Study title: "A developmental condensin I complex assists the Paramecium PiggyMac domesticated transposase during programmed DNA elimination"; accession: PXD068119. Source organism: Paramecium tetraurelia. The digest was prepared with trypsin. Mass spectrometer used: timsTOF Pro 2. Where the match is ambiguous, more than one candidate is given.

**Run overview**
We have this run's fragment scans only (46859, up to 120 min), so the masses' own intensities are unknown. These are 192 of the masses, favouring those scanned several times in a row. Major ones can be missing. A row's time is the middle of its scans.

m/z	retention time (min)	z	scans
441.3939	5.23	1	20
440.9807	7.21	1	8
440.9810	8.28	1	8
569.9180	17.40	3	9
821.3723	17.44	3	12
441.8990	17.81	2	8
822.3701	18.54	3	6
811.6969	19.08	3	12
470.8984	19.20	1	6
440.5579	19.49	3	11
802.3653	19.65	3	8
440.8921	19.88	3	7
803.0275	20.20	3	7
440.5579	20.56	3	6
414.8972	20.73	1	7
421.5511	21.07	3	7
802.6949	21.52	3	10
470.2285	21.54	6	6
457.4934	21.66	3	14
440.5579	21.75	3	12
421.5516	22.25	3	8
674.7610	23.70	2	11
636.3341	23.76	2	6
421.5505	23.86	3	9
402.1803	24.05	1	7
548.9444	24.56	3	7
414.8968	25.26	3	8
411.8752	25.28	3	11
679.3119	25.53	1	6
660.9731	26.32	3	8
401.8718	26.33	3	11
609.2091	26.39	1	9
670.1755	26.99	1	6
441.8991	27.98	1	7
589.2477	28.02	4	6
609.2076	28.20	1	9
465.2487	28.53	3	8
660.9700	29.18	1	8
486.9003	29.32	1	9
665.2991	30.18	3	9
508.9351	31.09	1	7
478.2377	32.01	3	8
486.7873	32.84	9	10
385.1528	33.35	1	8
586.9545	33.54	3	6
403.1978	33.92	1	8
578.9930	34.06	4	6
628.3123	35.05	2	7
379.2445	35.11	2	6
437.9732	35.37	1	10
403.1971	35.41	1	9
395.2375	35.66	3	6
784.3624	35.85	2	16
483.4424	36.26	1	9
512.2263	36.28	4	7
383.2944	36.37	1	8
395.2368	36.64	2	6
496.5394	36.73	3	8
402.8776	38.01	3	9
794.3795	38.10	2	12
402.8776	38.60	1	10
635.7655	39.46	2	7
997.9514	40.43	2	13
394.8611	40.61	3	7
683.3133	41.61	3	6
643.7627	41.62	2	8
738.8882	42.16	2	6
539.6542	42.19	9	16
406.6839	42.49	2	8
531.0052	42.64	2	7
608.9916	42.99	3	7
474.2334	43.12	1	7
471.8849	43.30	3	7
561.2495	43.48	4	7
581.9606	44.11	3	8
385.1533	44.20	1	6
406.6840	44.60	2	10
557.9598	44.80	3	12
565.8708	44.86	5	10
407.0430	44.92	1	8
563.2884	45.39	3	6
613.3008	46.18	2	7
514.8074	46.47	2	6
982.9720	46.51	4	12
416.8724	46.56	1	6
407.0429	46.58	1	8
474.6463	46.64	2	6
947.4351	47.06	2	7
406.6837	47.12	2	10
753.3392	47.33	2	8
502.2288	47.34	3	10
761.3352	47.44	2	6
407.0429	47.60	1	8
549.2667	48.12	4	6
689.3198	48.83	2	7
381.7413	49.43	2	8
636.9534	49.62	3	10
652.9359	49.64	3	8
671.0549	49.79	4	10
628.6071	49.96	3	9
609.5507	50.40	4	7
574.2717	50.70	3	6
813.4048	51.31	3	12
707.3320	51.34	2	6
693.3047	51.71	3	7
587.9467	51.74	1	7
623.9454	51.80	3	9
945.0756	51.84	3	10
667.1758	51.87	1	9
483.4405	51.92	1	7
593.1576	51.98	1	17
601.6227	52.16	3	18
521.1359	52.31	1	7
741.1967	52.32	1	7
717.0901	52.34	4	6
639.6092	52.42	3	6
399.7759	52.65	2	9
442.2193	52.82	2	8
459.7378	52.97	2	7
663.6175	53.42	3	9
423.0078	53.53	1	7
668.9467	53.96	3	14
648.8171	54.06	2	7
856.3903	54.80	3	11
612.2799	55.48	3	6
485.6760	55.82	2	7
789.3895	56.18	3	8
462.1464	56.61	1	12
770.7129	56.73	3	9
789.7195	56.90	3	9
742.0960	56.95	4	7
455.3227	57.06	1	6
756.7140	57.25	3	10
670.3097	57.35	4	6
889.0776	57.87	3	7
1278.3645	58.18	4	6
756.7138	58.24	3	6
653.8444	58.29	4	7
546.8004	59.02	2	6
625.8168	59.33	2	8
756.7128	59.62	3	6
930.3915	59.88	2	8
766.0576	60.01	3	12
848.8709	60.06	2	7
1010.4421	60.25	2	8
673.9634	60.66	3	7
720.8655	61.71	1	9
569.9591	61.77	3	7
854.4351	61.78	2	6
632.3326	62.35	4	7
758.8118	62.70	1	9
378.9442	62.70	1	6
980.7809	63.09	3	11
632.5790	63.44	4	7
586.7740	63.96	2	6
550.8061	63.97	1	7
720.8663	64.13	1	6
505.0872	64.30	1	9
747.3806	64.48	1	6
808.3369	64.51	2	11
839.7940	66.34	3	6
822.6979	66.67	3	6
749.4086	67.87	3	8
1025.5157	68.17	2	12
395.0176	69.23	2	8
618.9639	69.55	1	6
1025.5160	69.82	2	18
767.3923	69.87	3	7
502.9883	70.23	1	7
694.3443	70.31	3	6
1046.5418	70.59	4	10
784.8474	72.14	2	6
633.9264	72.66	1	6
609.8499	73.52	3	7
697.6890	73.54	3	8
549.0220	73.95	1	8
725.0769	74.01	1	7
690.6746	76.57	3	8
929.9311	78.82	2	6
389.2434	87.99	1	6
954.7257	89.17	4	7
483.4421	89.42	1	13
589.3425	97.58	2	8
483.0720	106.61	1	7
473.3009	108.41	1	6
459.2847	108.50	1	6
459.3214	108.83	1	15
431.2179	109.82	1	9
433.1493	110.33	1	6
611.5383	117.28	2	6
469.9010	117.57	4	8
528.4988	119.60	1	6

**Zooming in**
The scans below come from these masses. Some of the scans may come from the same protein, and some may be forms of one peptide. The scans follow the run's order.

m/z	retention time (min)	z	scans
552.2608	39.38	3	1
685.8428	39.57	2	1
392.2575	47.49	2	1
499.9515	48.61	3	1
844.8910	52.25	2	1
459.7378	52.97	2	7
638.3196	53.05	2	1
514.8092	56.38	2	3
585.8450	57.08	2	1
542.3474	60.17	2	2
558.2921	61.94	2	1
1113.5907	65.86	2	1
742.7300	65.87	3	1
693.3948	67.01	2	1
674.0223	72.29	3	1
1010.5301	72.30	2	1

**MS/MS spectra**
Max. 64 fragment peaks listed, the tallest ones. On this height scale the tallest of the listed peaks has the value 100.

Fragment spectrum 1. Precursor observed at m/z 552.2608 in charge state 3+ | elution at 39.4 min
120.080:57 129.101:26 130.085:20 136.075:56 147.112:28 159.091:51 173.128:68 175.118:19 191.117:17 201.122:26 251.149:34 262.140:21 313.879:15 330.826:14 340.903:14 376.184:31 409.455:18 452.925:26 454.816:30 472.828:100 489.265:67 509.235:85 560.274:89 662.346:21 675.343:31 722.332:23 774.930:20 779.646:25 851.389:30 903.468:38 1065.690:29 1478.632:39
Proposed peptide: IHEEVNEEWLNDK - secure, 99%
Source protein: Uncharacterized protein (GSPATT00005337001, A0BPX0)
Assignments:
120.080 57 n/a
129.101 26 y1-H2O
130.085 20 y1-NH3
136.075 56 n/a
147.112 28 y1
159.091 51 W immonium
173.128 68 n/a
175.118 19 n/a
191.117 17 n/a
201.122 26 n/a
251.149 34 b2
262.140 21 y2
313.879 15 n/a
330.826 14 n/a
340.903 14 n/a
376.184 31 y3
409.455 18 n/a
452.925 26 n/a
454.816 30 n/a
472.828 100 n/a
489.265 67 y4
509.235 85 b4
560.274 89 n/a
662.346 21 n/a
675.343 31 y5
722.332 23 n/a
774.930 20 n/a
779.646 25 n/a
851.389 30 b7
903.468 38 n/a
1065.690 29 n/a
1478.632 39 n/a

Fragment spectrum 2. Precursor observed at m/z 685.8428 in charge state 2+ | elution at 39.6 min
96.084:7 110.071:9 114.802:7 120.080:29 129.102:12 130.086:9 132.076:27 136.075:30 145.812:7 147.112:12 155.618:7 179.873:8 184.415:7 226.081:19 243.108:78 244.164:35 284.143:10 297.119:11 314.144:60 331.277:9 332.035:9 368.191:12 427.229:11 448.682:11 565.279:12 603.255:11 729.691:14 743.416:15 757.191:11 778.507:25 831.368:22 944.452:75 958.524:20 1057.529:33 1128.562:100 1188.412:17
Proposed peptide: NQAIIIDDDEPK - secure, 99%
Source protein: a variant or close relative of Poly(A) RNA polymerase mitochondrial-like central palm domain-containing protein (GSPATT00019202001, A0DPQ3)
Assignments:
96.084 7 n/a
110.071 9 n/a
114.802 7 n/a
120.080 29 n/a
129.102 12 y1-H2O
130.086 9 y1-NH3
132.076 27 n/a
136.075 30 n/a
145.812 7 n/a
147.112 12 y1
155.618 7 n/a
179.873 8 n/a
184.415 7 n/a
226.081 19 b2-NH3
243.108 78 b2
244.164 35 y2
284.143 10 n/a
297.119 11 b3-NH3
314.144 60 b3
331.277 9 n/a
332.035 9 n/a
368.191 12 n/a
427.229 11 b4
448.682 11 n/a
565.279 12 n/a
603.255 11 y5
729.691 14 n/a
743.416 15 n/a
757.191 11 n/a
778.507 25 n/a
831.368 22 y7
944.452 75 y8
958.524 20 n/a
1057.529 33 y9
1128.562 100 y10
1188.412 17 n/a

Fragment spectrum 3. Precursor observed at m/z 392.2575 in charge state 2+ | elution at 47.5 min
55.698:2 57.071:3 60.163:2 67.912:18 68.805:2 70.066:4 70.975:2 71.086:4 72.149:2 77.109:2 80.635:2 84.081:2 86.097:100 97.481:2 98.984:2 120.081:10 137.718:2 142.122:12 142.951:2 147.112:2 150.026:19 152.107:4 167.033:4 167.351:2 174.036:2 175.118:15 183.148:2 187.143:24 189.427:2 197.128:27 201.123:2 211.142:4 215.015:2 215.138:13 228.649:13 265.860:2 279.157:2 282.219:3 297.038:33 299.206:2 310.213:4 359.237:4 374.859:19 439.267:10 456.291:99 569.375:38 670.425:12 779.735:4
Proposed peptide: LTLPLAR - secure, 99%
Source protein: Uncharacterized protein (GSPATT00005337001, A0BPX0)
Assignments:
55.698 2 n/a
57.071 3 n/a
60.163 2 n/a
67.912 18 n/a
68.805 2 n/a
70.066 4 P immonium
70.975 2 n/a
71.086 4 n/a
72.149 2 n/a
77.109 2 n/a
80.635 2 n/a
84.081 2 n/a
86.097 100 L/I immonium
97.481 2 n/a
98.984 2 n/a
120.081 10 n/a
137.718 2 n/a
142.122 12 n/a
142.951 2 n/a
147.112 2 n/a
150.026 19 n/a
152.107 4 n/a
167.033 4 n/a
167.351 2 n/a
174.036 2 n/a
175.118 15 y1
183.148 2 LP-CO internal
187.143 24 a2
189.427 2 n/a
197.128 27 b2-H2O
201.123 2 n/a
211.142 4 LP internal
215.015 2 n/a
215.138 13 b2
228.649 13 y4++
265.860 2 n/a
279.157 2 n/a
282.219 3 n/a
297.038 33 n/a
299.206 2 n/a
310.213 4 b3-H2O
359.237 4 y3
374.859 19 n/a
439.267 10 y4-NH3
456.291 99 y4
569.375 38 y5
670.425 12 y6
779.735 4 n/a

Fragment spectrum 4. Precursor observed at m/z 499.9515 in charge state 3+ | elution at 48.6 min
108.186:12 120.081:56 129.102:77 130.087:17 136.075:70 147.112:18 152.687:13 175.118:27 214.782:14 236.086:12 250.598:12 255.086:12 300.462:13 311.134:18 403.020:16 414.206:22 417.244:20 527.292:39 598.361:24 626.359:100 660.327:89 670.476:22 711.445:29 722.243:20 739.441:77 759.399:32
Proposed peptide: RQELVLVNELER - secure, 99%
Source protein: Trichocyst matrix protein (GSPATT00028047001, A0BEP7)
Assignments:
108.186 12 n/a
120.081 56 n/a
129.102 77 n/a
130.087 17 n/a
136.075 70 n/a
147.112 18 n/a
152.687 13 n/a
175.118 27 y1
214.782 14 n/a
236.086 12 n/a
250.598 12 n/a
255.086 12 n/a
300.462 13 n/a
311.134 18 n/a
403.020 16 n/a
414.206 22 b3
417.244 20 y3
527.292 39 b4
598.361 24 a5
626.359 100 b5
660.327 89 y5
670.476 22 n/a
711.445 29 a6
722.243 20 n/a
739.441 77 b6
759.399 32 y6

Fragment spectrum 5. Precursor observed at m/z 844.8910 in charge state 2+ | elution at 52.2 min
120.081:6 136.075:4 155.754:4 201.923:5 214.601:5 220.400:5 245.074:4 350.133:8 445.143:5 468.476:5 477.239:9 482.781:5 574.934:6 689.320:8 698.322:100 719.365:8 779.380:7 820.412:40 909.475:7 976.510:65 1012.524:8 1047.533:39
Proposed peptide: FSDEYAGVTELGTSGR - probable, 90%
Source protein: Uncharacterized protein (GSPATT00005337001, A0BPX0)
Assignments:
120.081 6 F immonium
136.075 4 Y immonium
155.754 4 n/a
201.923 5 n/a
214.601 5 n/a
220.400 5 n/a
245.074 4 DE internal
350.133 8 b3
445.143 5 n/a
468.476 5 n/a
477.239 9 y5
482.781 5 n/a
574.934 6 n/a
689.320 8 n/a
698.322 100 n/a
719.365 8 y7
779.380 7 n/a
820.412 40 y8
909.475 7 n/a
976.510 65 y10
1012.524 8 n/a
1047.533 39 y11

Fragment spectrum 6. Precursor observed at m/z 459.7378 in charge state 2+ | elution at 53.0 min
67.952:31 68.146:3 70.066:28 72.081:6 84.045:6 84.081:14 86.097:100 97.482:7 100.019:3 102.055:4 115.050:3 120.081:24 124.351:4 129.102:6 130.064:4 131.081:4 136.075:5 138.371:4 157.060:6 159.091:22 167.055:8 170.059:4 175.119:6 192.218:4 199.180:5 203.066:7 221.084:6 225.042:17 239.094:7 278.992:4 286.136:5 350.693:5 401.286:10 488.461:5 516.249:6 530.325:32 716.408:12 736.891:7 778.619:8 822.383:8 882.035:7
Proposed peptide: SDWEILR - probable, 90%
Source protein: Uncharacterized protein (GSPATT00005337001, A0BPX0)
Assignments:
67.952 31 n/a
68.146 3 n/a
70.066 28 n/a
72.081 6 n/a
84.045 6 E-H2O immonium
84.081 14 n/a
86.097 100 L/I immonium
97.482 7 n/a
100.019 3 n/a
102.055 4 E immonium
115.050 3 n/a
120.081 24 n/a
124.351 4 n/a
129.102 6 n/a
130.064 4 n/a
131.081 4 n/a
136.075 5 n/a
138.371 4 n/a
157.060 6 n/a
159.091 22 W immonium
167.055 8 n/a
170.059 4 n/a
175.119 6 y1
192.218 4 n/a
199.180 5 n/a
203.066 7 b2
221.084 6 n/a
225.042 17 n/a
239.094 7 n/a
278.992 4 n/a
286.136 5 n/a
350.693 5 n/a
401.286 10 y3
488.461 5 n/a
516.249 6 n/a
530.325 32 y4
716.408 12 y5
736.891 7 n/a
778.619 8 n/a
822.383 8 n/a
882.035 7 n/a

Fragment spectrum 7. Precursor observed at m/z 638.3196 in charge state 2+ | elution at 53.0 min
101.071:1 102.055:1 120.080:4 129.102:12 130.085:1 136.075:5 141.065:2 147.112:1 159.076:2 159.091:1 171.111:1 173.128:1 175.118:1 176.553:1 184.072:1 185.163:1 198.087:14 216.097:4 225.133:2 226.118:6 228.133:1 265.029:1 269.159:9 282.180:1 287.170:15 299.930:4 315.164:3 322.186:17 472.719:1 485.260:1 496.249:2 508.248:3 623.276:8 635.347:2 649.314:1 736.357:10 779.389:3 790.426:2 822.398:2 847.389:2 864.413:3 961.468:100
Proposed peptide: GTGVPQLDADFR - secure, 99%
Source protein: Uncharacterized protein (GSPATT00005337001, A0BPX0)
Assignments:
101.071 1 Q immonium
102.055 1 n/a
120.080 4 F immonium
129.102 12 n/a
130.085 1 n/a
136.075 5 n/a
141.065 2 b2-H2O
147.112 1 n/a
159.076 2 b2
159.091 1 n/a
171.111 1 n/a
173.128 1 n/a
175.118 1 y1
176.553 1 n/a
184.072 1 n/a
185.163 1 n/a
198.087 14 b3-H2O
216.097 4 b3
225.133 2 n/a
226.118 6 PQ internal
228.133 1 n/a
265.029 1 n/a
269.159 9 n/a
282.180 1 n/a
287.170 15 a4
299.930 4 n/a
315.164 3 b4
322.186 17 y2
472.719 1 n/a
485.260 1 n/a
496.249 2 n/a
508.248 3 y4
623.276 8 y5
635.347 2 b7-H2O
649.314 1 n/a
736.357 10 y6
779.389 3 n/a
790.426 2 n/a
822.398 2 b9-NH3
847.389 2 y7-NH3
864.413 3 y7
961.468 100 y8

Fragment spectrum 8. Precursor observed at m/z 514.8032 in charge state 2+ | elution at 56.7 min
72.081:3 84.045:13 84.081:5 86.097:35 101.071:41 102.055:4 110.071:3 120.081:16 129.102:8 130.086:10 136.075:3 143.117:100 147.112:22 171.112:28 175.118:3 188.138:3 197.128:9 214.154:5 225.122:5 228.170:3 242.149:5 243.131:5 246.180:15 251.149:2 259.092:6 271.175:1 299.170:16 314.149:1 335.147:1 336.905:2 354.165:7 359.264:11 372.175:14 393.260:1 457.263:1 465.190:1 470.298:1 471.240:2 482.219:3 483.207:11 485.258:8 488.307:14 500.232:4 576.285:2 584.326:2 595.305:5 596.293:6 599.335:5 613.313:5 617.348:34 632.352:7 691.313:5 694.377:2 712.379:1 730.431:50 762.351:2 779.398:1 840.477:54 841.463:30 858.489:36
Proposed peptide: GLQLEELVK - secure, 99%
Source protein: 40s ribosomal protein S15, putative (GSPATT00000039001, Q6BFE0)
Assignments:
72.081 3 V immonium
84.045 13 E-H2O immonium
84.081 5 K-NH3 immonium
86.097 35 L/I immonium
101.071 41 Q immonium
102.055 4 E immonium
110.071 3 n/a
120.081 16 n/a
129.102 8 y1-H2O
130.086 10 y1-NH3
136.075 3 n/a
143.117 100 a2
147.112 22 y1
171.112 28 b2
175.118 3 n/a
188.138 3 n/a
197.128 9 n/a
214.154 5 LQ-CO internal
225.122 5 LE-H2O internal
228.170 3 y2-H2O
242.149 5 LQ internal
243.131 5 LE internal
246.180 15 y2
251.149 2 n/a
259.092 6 EE internal
271.175 1 a3
299.170 16 b3
314.149 1 n/a
335.147 1 n/a
336.905 2 n/a
354.165 7 LEE-H2O internal
359.264 11 y3
372.175 14 LEE internal
393.260 1 n/a
457.263 1 n/a
465.190 1 n/a
470.298 1 y4-H2O
471.240 2 EELV internal
482.219 3 n/a
483.207 11 n/a
485.258 8 LEEL internal
488.307 14 y4
500.232 4 QLEE internal
576.285 2 n/a
584.326 2 n/a
595.305 5 n/a
596.293 6 n/a
599.335 5 y5-H2O
613.313 5 n/a
617.348 34 y5
632.352 7 n/a
691.313 5 n/a
694.377 2 n/a
712.379 1 n/a
730.431 50 y6
762.351 2 n/a
779.398 1 n/a
840.477 54 y7-H2O
841.463 30 y7-NH3
858.489 36 y7

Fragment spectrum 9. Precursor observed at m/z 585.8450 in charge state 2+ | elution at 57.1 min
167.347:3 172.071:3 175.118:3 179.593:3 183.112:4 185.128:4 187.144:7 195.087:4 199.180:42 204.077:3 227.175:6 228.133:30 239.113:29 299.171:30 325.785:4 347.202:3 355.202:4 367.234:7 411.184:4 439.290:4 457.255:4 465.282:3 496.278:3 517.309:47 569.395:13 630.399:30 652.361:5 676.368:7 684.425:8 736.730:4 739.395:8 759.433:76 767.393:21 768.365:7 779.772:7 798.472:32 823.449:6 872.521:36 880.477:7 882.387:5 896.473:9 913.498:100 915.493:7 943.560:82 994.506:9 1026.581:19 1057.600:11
Proposed peptide: INALELGITAR - secure, 99%
Source protein: Uncharacterized protein (GSPATT00005337001, A0BPX0)
Assignments:
167.347 3 n/a
172.071 3 n/a
175.118 3 y1
179.593 3 n/a
183.112 4 n/a
185.128 4 AL internal
187.144 7 n/a
195.087 4 n/a
199.180 42 n/a
204.077 3 n/a
227.175 6 n/a
228.133 30 b2
239.113 29 n/a
299.171 30 b3
325.785 4 n/a
347.202 3 y3
355.202 4 n/a
367.234 7 n/a
411.184 4 n/a
439.290 4 n/a
457.255 4 n/a
465.282 3 n/a
496.278 3 n/a
517.309 47 y5
569.395 13 n/a
630.399 30 y6
652.361 5 n/a
676.368 7 n/a
684.425 8 n/a
736.730 4 n/a
739.395 8 n/a
759.433 76 y7
767.393 21 n/a
768.365 7 n/a
779.772 7 n/a
798.472 32 n/a
823.449 6 n/a
872.521 36 y8
880.477 7 n/a
882.387 5 n/a
896.473 9 n/a
913.498 100 n/a
915.493 7 n/a
943.560 82 y9
994.506 9 n/a
1026.581 19 n/a
1057.600 11 y10

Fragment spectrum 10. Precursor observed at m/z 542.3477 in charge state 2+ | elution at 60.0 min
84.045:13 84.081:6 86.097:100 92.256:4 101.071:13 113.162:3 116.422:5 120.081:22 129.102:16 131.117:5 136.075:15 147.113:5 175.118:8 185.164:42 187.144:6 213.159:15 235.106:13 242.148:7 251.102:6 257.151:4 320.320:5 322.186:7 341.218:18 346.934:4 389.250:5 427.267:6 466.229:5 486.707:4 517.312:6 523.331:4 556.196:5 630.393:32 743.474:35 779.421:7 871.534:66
Proposed peptide: LVQLLQTLR - secure, 99%
Source protein: Trichocyst matrix protein (GSPATT00028047001, A0BEP7)
Assignments:
84.045 13 Q-NH3 immonium
84.081 6 n/a
86.097 100 L/I immonium
92.256 4 n/a
101.071 13 Q immonium
113.162 3 n/a
116.422 5 n/a
120.081 22 n/a
129.102 16 n/a
131.117 5 n/a
136.075 15 n/a
147.113 5 n/a
175.118 8 y1
185.164 42 a2
187.144 6 n/a
213.159 15 b2
235.106 13 n/a
242.148 7 QL internal
251.102 6 n/a
257.151 4 n/a
320.320 5 n/a
322.186 7 n/a
341.218 18 b3
346.934 4 n/a
389.250 5 y3
427.267 6 y7-H2O++
466.229 5 n/a
486.707 4 n/a
517.312 6 y4
523.331 4 n/a
556.196 5 n/a
630.393 32 y5
743.474 35 y6
779.421 7 n/a
871.534 66 y7

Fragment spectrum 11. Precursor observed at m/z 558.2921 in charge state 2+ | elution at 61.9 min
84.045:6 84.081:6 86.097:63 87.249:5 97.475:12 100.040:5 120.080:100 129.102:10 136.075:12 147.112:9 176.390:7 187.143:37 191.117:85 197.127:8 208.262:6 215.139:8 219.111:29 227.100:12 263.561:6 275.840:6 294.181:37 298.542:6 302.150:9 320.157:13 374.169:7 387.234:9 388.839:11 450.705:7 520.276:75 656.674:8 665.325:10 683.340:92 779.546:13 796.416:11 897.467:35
Proposed peptide: AFTIYPEFK - secure, 99%
Source protein: Poly(A) RNA polymerase mitochondrial-like central palm domain-containing protein (GSPATT00019202001, A0DPQ3)
Assignments:
84.045 6 E-H2O immonium
84.081 6 K-NH3 immonium
86.097 63 L/I immonium
87.249 5 n/a
97.475 12 n/a
100.040 5 n/a
120.080 100 F immonium
129.102 10 y1-H2O
136.075 12 Y immonium
147.112 9 y1
176.390 7 n/a
187.143 37 TI-CO internal
191.117 85 a2
197.127 8 TI-H2O internal
208.262 6 n/a
215.139 8 TI internal
219.111 29 b2
227.100 12 PE internal
263.561 6 n/a
275.840 6 n/a
294.181 37 y2
298.542 6 n/a
302.150 9 b3-H2O
320.157 13 b3
374.169 7 PEF internal
387.234 9 n/a
388.839 11 n/a
450.705 7 n/a
520.276 75 y4
656.674 8 n/a
665.325 10 y5-H2O
683.340 92 y5
779.546 13 n/a
796.416 11 y6
897.467 35 y7

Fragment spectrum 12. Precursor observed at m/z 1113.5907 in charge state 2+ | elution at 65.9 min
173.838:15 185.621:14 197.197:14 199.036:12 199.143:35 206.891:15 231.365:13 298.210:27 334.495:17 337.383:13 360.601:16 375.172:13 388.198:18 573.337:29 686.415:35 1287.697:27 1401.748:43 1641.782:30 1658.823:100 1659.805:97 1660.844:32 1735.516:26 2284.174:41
Proposed peptide: VVVVGNPC(+57.02)NTNC(+57.02)LILANQIK - probable, 90%
Source protein: Malate dehydrogenase (GSPATT00029080001, A0BHM8)
Assignments:
173.838 15 n/a
185.621 14 n/a
197.197 14 n/a
199.036 12 n/a
199.143 35 b2
206.891 15 n/a
231.365 13 n/a
298.210 27 b3
334.495 17 n/a
337.383 13 n/a
360.601 16 n/a
375.172 13 n/a
388.198 18 n/a
573.337 29 y5
686.415 35 y6
1287.697 27 y11
1401.748 43 y12
1641.782 30 n/a
1658.823 100 y14
1659.805 97 n/a
1660.844 32 n/a
1735.516 26 n/a
2284.174 41 n/a

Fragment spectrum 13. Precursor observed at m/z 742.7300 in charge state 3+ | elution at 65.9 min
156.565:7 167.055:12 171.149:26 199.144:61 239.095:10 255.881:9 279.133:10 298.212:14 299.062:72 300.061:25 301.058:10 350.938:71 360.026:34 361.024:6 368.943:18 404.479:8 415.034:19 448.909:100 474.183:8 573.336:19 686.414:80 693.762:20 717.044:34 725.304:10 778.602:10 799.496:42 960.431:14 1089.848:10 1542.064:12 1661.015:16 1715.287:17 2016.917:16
Same neutral mass as scan 12, at another charge and at about the same time. Shared peaks include scan 12's b2, b3, y5 and y6.
Proposed peptide: VVVVGNPC(+57.02)NTNC(+57.02)LILANQIK - probable, 90%
Source protein: Malate dehydrogenase (GSPATT00029080001, A0BHM8)
Assignments:
156.565 7 n/a
167.055 12 n/a
171.149 26 a2
199.144 61 b2
239.095 10 n/a
255.881 9 n/a
279.133 10 n/a
298.212 14 b3
299.062 72 n/a
300.061 25 n/a
301.058 10 n/a
350.938 71 n/a
360.026 34 n/a
361.024 6 n/a
368.943 18 n/a
404.479 8 n/a
415.034 19 n/a
448.909 100 n/a
474.183 8 n/a
573.336 19 y5
686.414 80 y6
693.762 20 n/a
717.044 34 n/a
725.304 10 n/a
778.602 10 n/a
799.496 42 y7
960.431 14 n/a
1089.848 10 n/a
1542.064 12 n/a
1661.015 16 n/a
1715.287 17 n/a
2016.917 16 n/a

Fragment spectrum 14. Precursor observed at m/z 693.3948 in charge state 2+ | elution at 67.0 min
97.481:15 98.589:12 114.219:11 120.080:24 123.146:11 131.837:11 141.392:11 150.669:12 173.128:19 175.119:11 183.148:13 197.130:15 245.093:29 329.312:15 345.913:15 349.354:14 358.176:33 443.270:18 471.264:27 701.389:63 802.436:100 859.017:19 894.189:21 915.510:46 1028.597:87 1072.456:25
Proposed peptide: LPM(+15.99)ILTGAGVLER - probable, 90%
Source protein: Uncharacterized protein (GSPATT00005337001, A0BPX0)
Assignments:
97.481 15 n/a
98.589 12 n/a
114.219 11 n/a
120.080 24 n/a
123.146 11 n/a
131.837 11 n/a
141.392 11 n/a
150.669 12 n/a
173.128 19 n/a
175.119 11 y1
183.148 13 a2
197.130 15 n/a
245.093 29 PM(+15.99) internal
329.312 15 n/a
345.913 15 n/a
349.354 14 n/a
358.176 33 b3
443.270 18 n/a
471.264 27 b4
701.389 63 y7
802.436 100 y8
859.017 19 n/a
894.189 21 n/a
915.510 46 y9
1028.597 87 y10
1072.456 25 n/a

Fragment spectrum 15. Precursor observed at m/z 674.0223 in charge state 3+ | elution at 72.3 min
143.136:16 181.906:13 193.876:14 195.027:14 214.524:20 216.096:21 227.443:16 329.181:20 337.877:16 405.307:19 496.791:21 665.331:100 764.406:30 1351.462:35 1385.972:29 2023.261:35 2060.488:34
Proposed peptide: NTIVVPEM(+15.99)VGSIVGVYNGR - uncertain, 60%
Source protein: 40s ribosomal protein S15, putative (GSPATT00000039001, Q6BFE0), if the peptide is right
Assignments:
143.136 16 n/a
181.906 13 n/a
193.876 14 n/a
195.027 14 n/a
214.524 20 n/a
216.096 21 b2
227.443 16 n/a
329.181 20 b3
337.877 16 n/a
405.307 19 n/a
496.791 21 n/a
665.331 100 y6
764.406 30 y7
1351.462 35 n/a
1385.972 29 n/a
2023.261 35 n/a
2060.488 34 n/a

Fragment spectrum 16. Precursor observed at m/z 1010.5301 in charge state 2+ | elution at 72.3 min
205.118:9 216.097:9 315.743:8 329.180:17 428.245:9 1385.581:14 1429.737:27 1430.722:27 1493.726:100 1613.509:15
Proposed peptide: NTIVVPEM(+15.99)VGSIVGVYNGR - uncertain, 60%
Source protein: 40s ribosomal protein S15, putative (GSPATT00000039001, Q6BFE0), if the peptide is right
Assignments:
205.118 9 n/a
216.097 9 b2
315.743 8 n/a
329.180 17 b3
428.245 9 b4
1385.581 14 n/a
1429.737 27 y14-CH4SO
1430.722 27 n/a
1493.726 100 y14
1613.509 15 n/a

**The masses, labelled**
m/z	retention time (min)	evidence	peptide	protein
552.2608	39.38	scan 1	IHEEVNEEWLNDK	Uncharacterized protein (A0BPX0)
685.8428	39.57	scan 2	NQAIIIDDDEPK	a variant or close relative of Poly(A) RNA polymerase mitochondrial-like central palm domain-containing protein (A0DPQ3)
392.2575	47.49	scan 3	LTLPLAR	Uncharacterized protein (A0BPX0)
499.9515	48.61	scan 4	RQELVLVNELER	Trichocyst matrix protein (A0BEP7)
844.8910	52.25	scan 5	FSDEYAGVTELGTSGR	Uncharacterized protein (A0BPX0)
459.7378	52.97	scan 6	SDWEILR	Uncharacterized protein (A0BPX0)
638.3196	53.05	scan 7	GTGVPQLDADFR	Uncharacterized protein (A0BPX0)
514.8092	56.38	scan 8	GLQLEELVK	40s ribosomal protein S15, putative (Q6BFE0)
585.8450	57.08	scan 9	INALELGITAR	Uncharacterized protein (A0BPX0)
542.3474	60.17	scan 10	LVQLLQTLR	Trichocyst matrix protein (A0BEP7)
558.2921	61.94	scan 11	AFTIYPEFK	Poly(A) RNA polymerase mitochondrial-like central palm domain-containing protein (A0DPQ3)
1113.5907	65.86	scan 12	VVVVGNPC(+57.02)NTNC(+57.02)LILANQIK	Malate dehydrogenase (A0BHM8)
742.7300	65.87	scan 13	VVVVGNPC(+57.02)NTNC(+57.02)LILANQIK	Malate dehydrogenase (A0BHM8)
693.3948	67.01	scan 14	LPM(+15.99)ILTGAGVLER	Uncharacterized protein (A0BPX0)
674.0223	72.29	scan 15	NTIVVPEM(+15.99)VGSIVGVYNGR (uncertain)	40s ribosomal protein S15, putative (Q6BFE0), if the peptide is right
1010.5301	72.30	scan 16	NTIVVPEM(+15.99)VGSIVGVYNGR (uncertain)	40s ribosomal protein S15, putative (Q6BFE0), if the peptide is right

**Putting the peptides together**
- Scans 1, 3, 5, 6, 7, 9 and 14: 7 peptides of Uncharacterized protein (GSPATT00005337001, A0BPX0). These scans cover residues 180-195, 272-284, 297-303, 365-376, 465-477, 516-526 and 607-613 of its 710 residues.
- Scans 2 and 11: 2 peptides of Poly(A) RNA polymerase mitochondrial-like central palm domain-containing protein (GSPATT00019202001, A0DPQ3) or of its close relatives.
- Scans 4 and 10: 2 peptides of Trichocyst matrix protein (GSPATT00028047001, A0BEP7). These scans cover residues 225-233 and 329-340 of its 350 residues.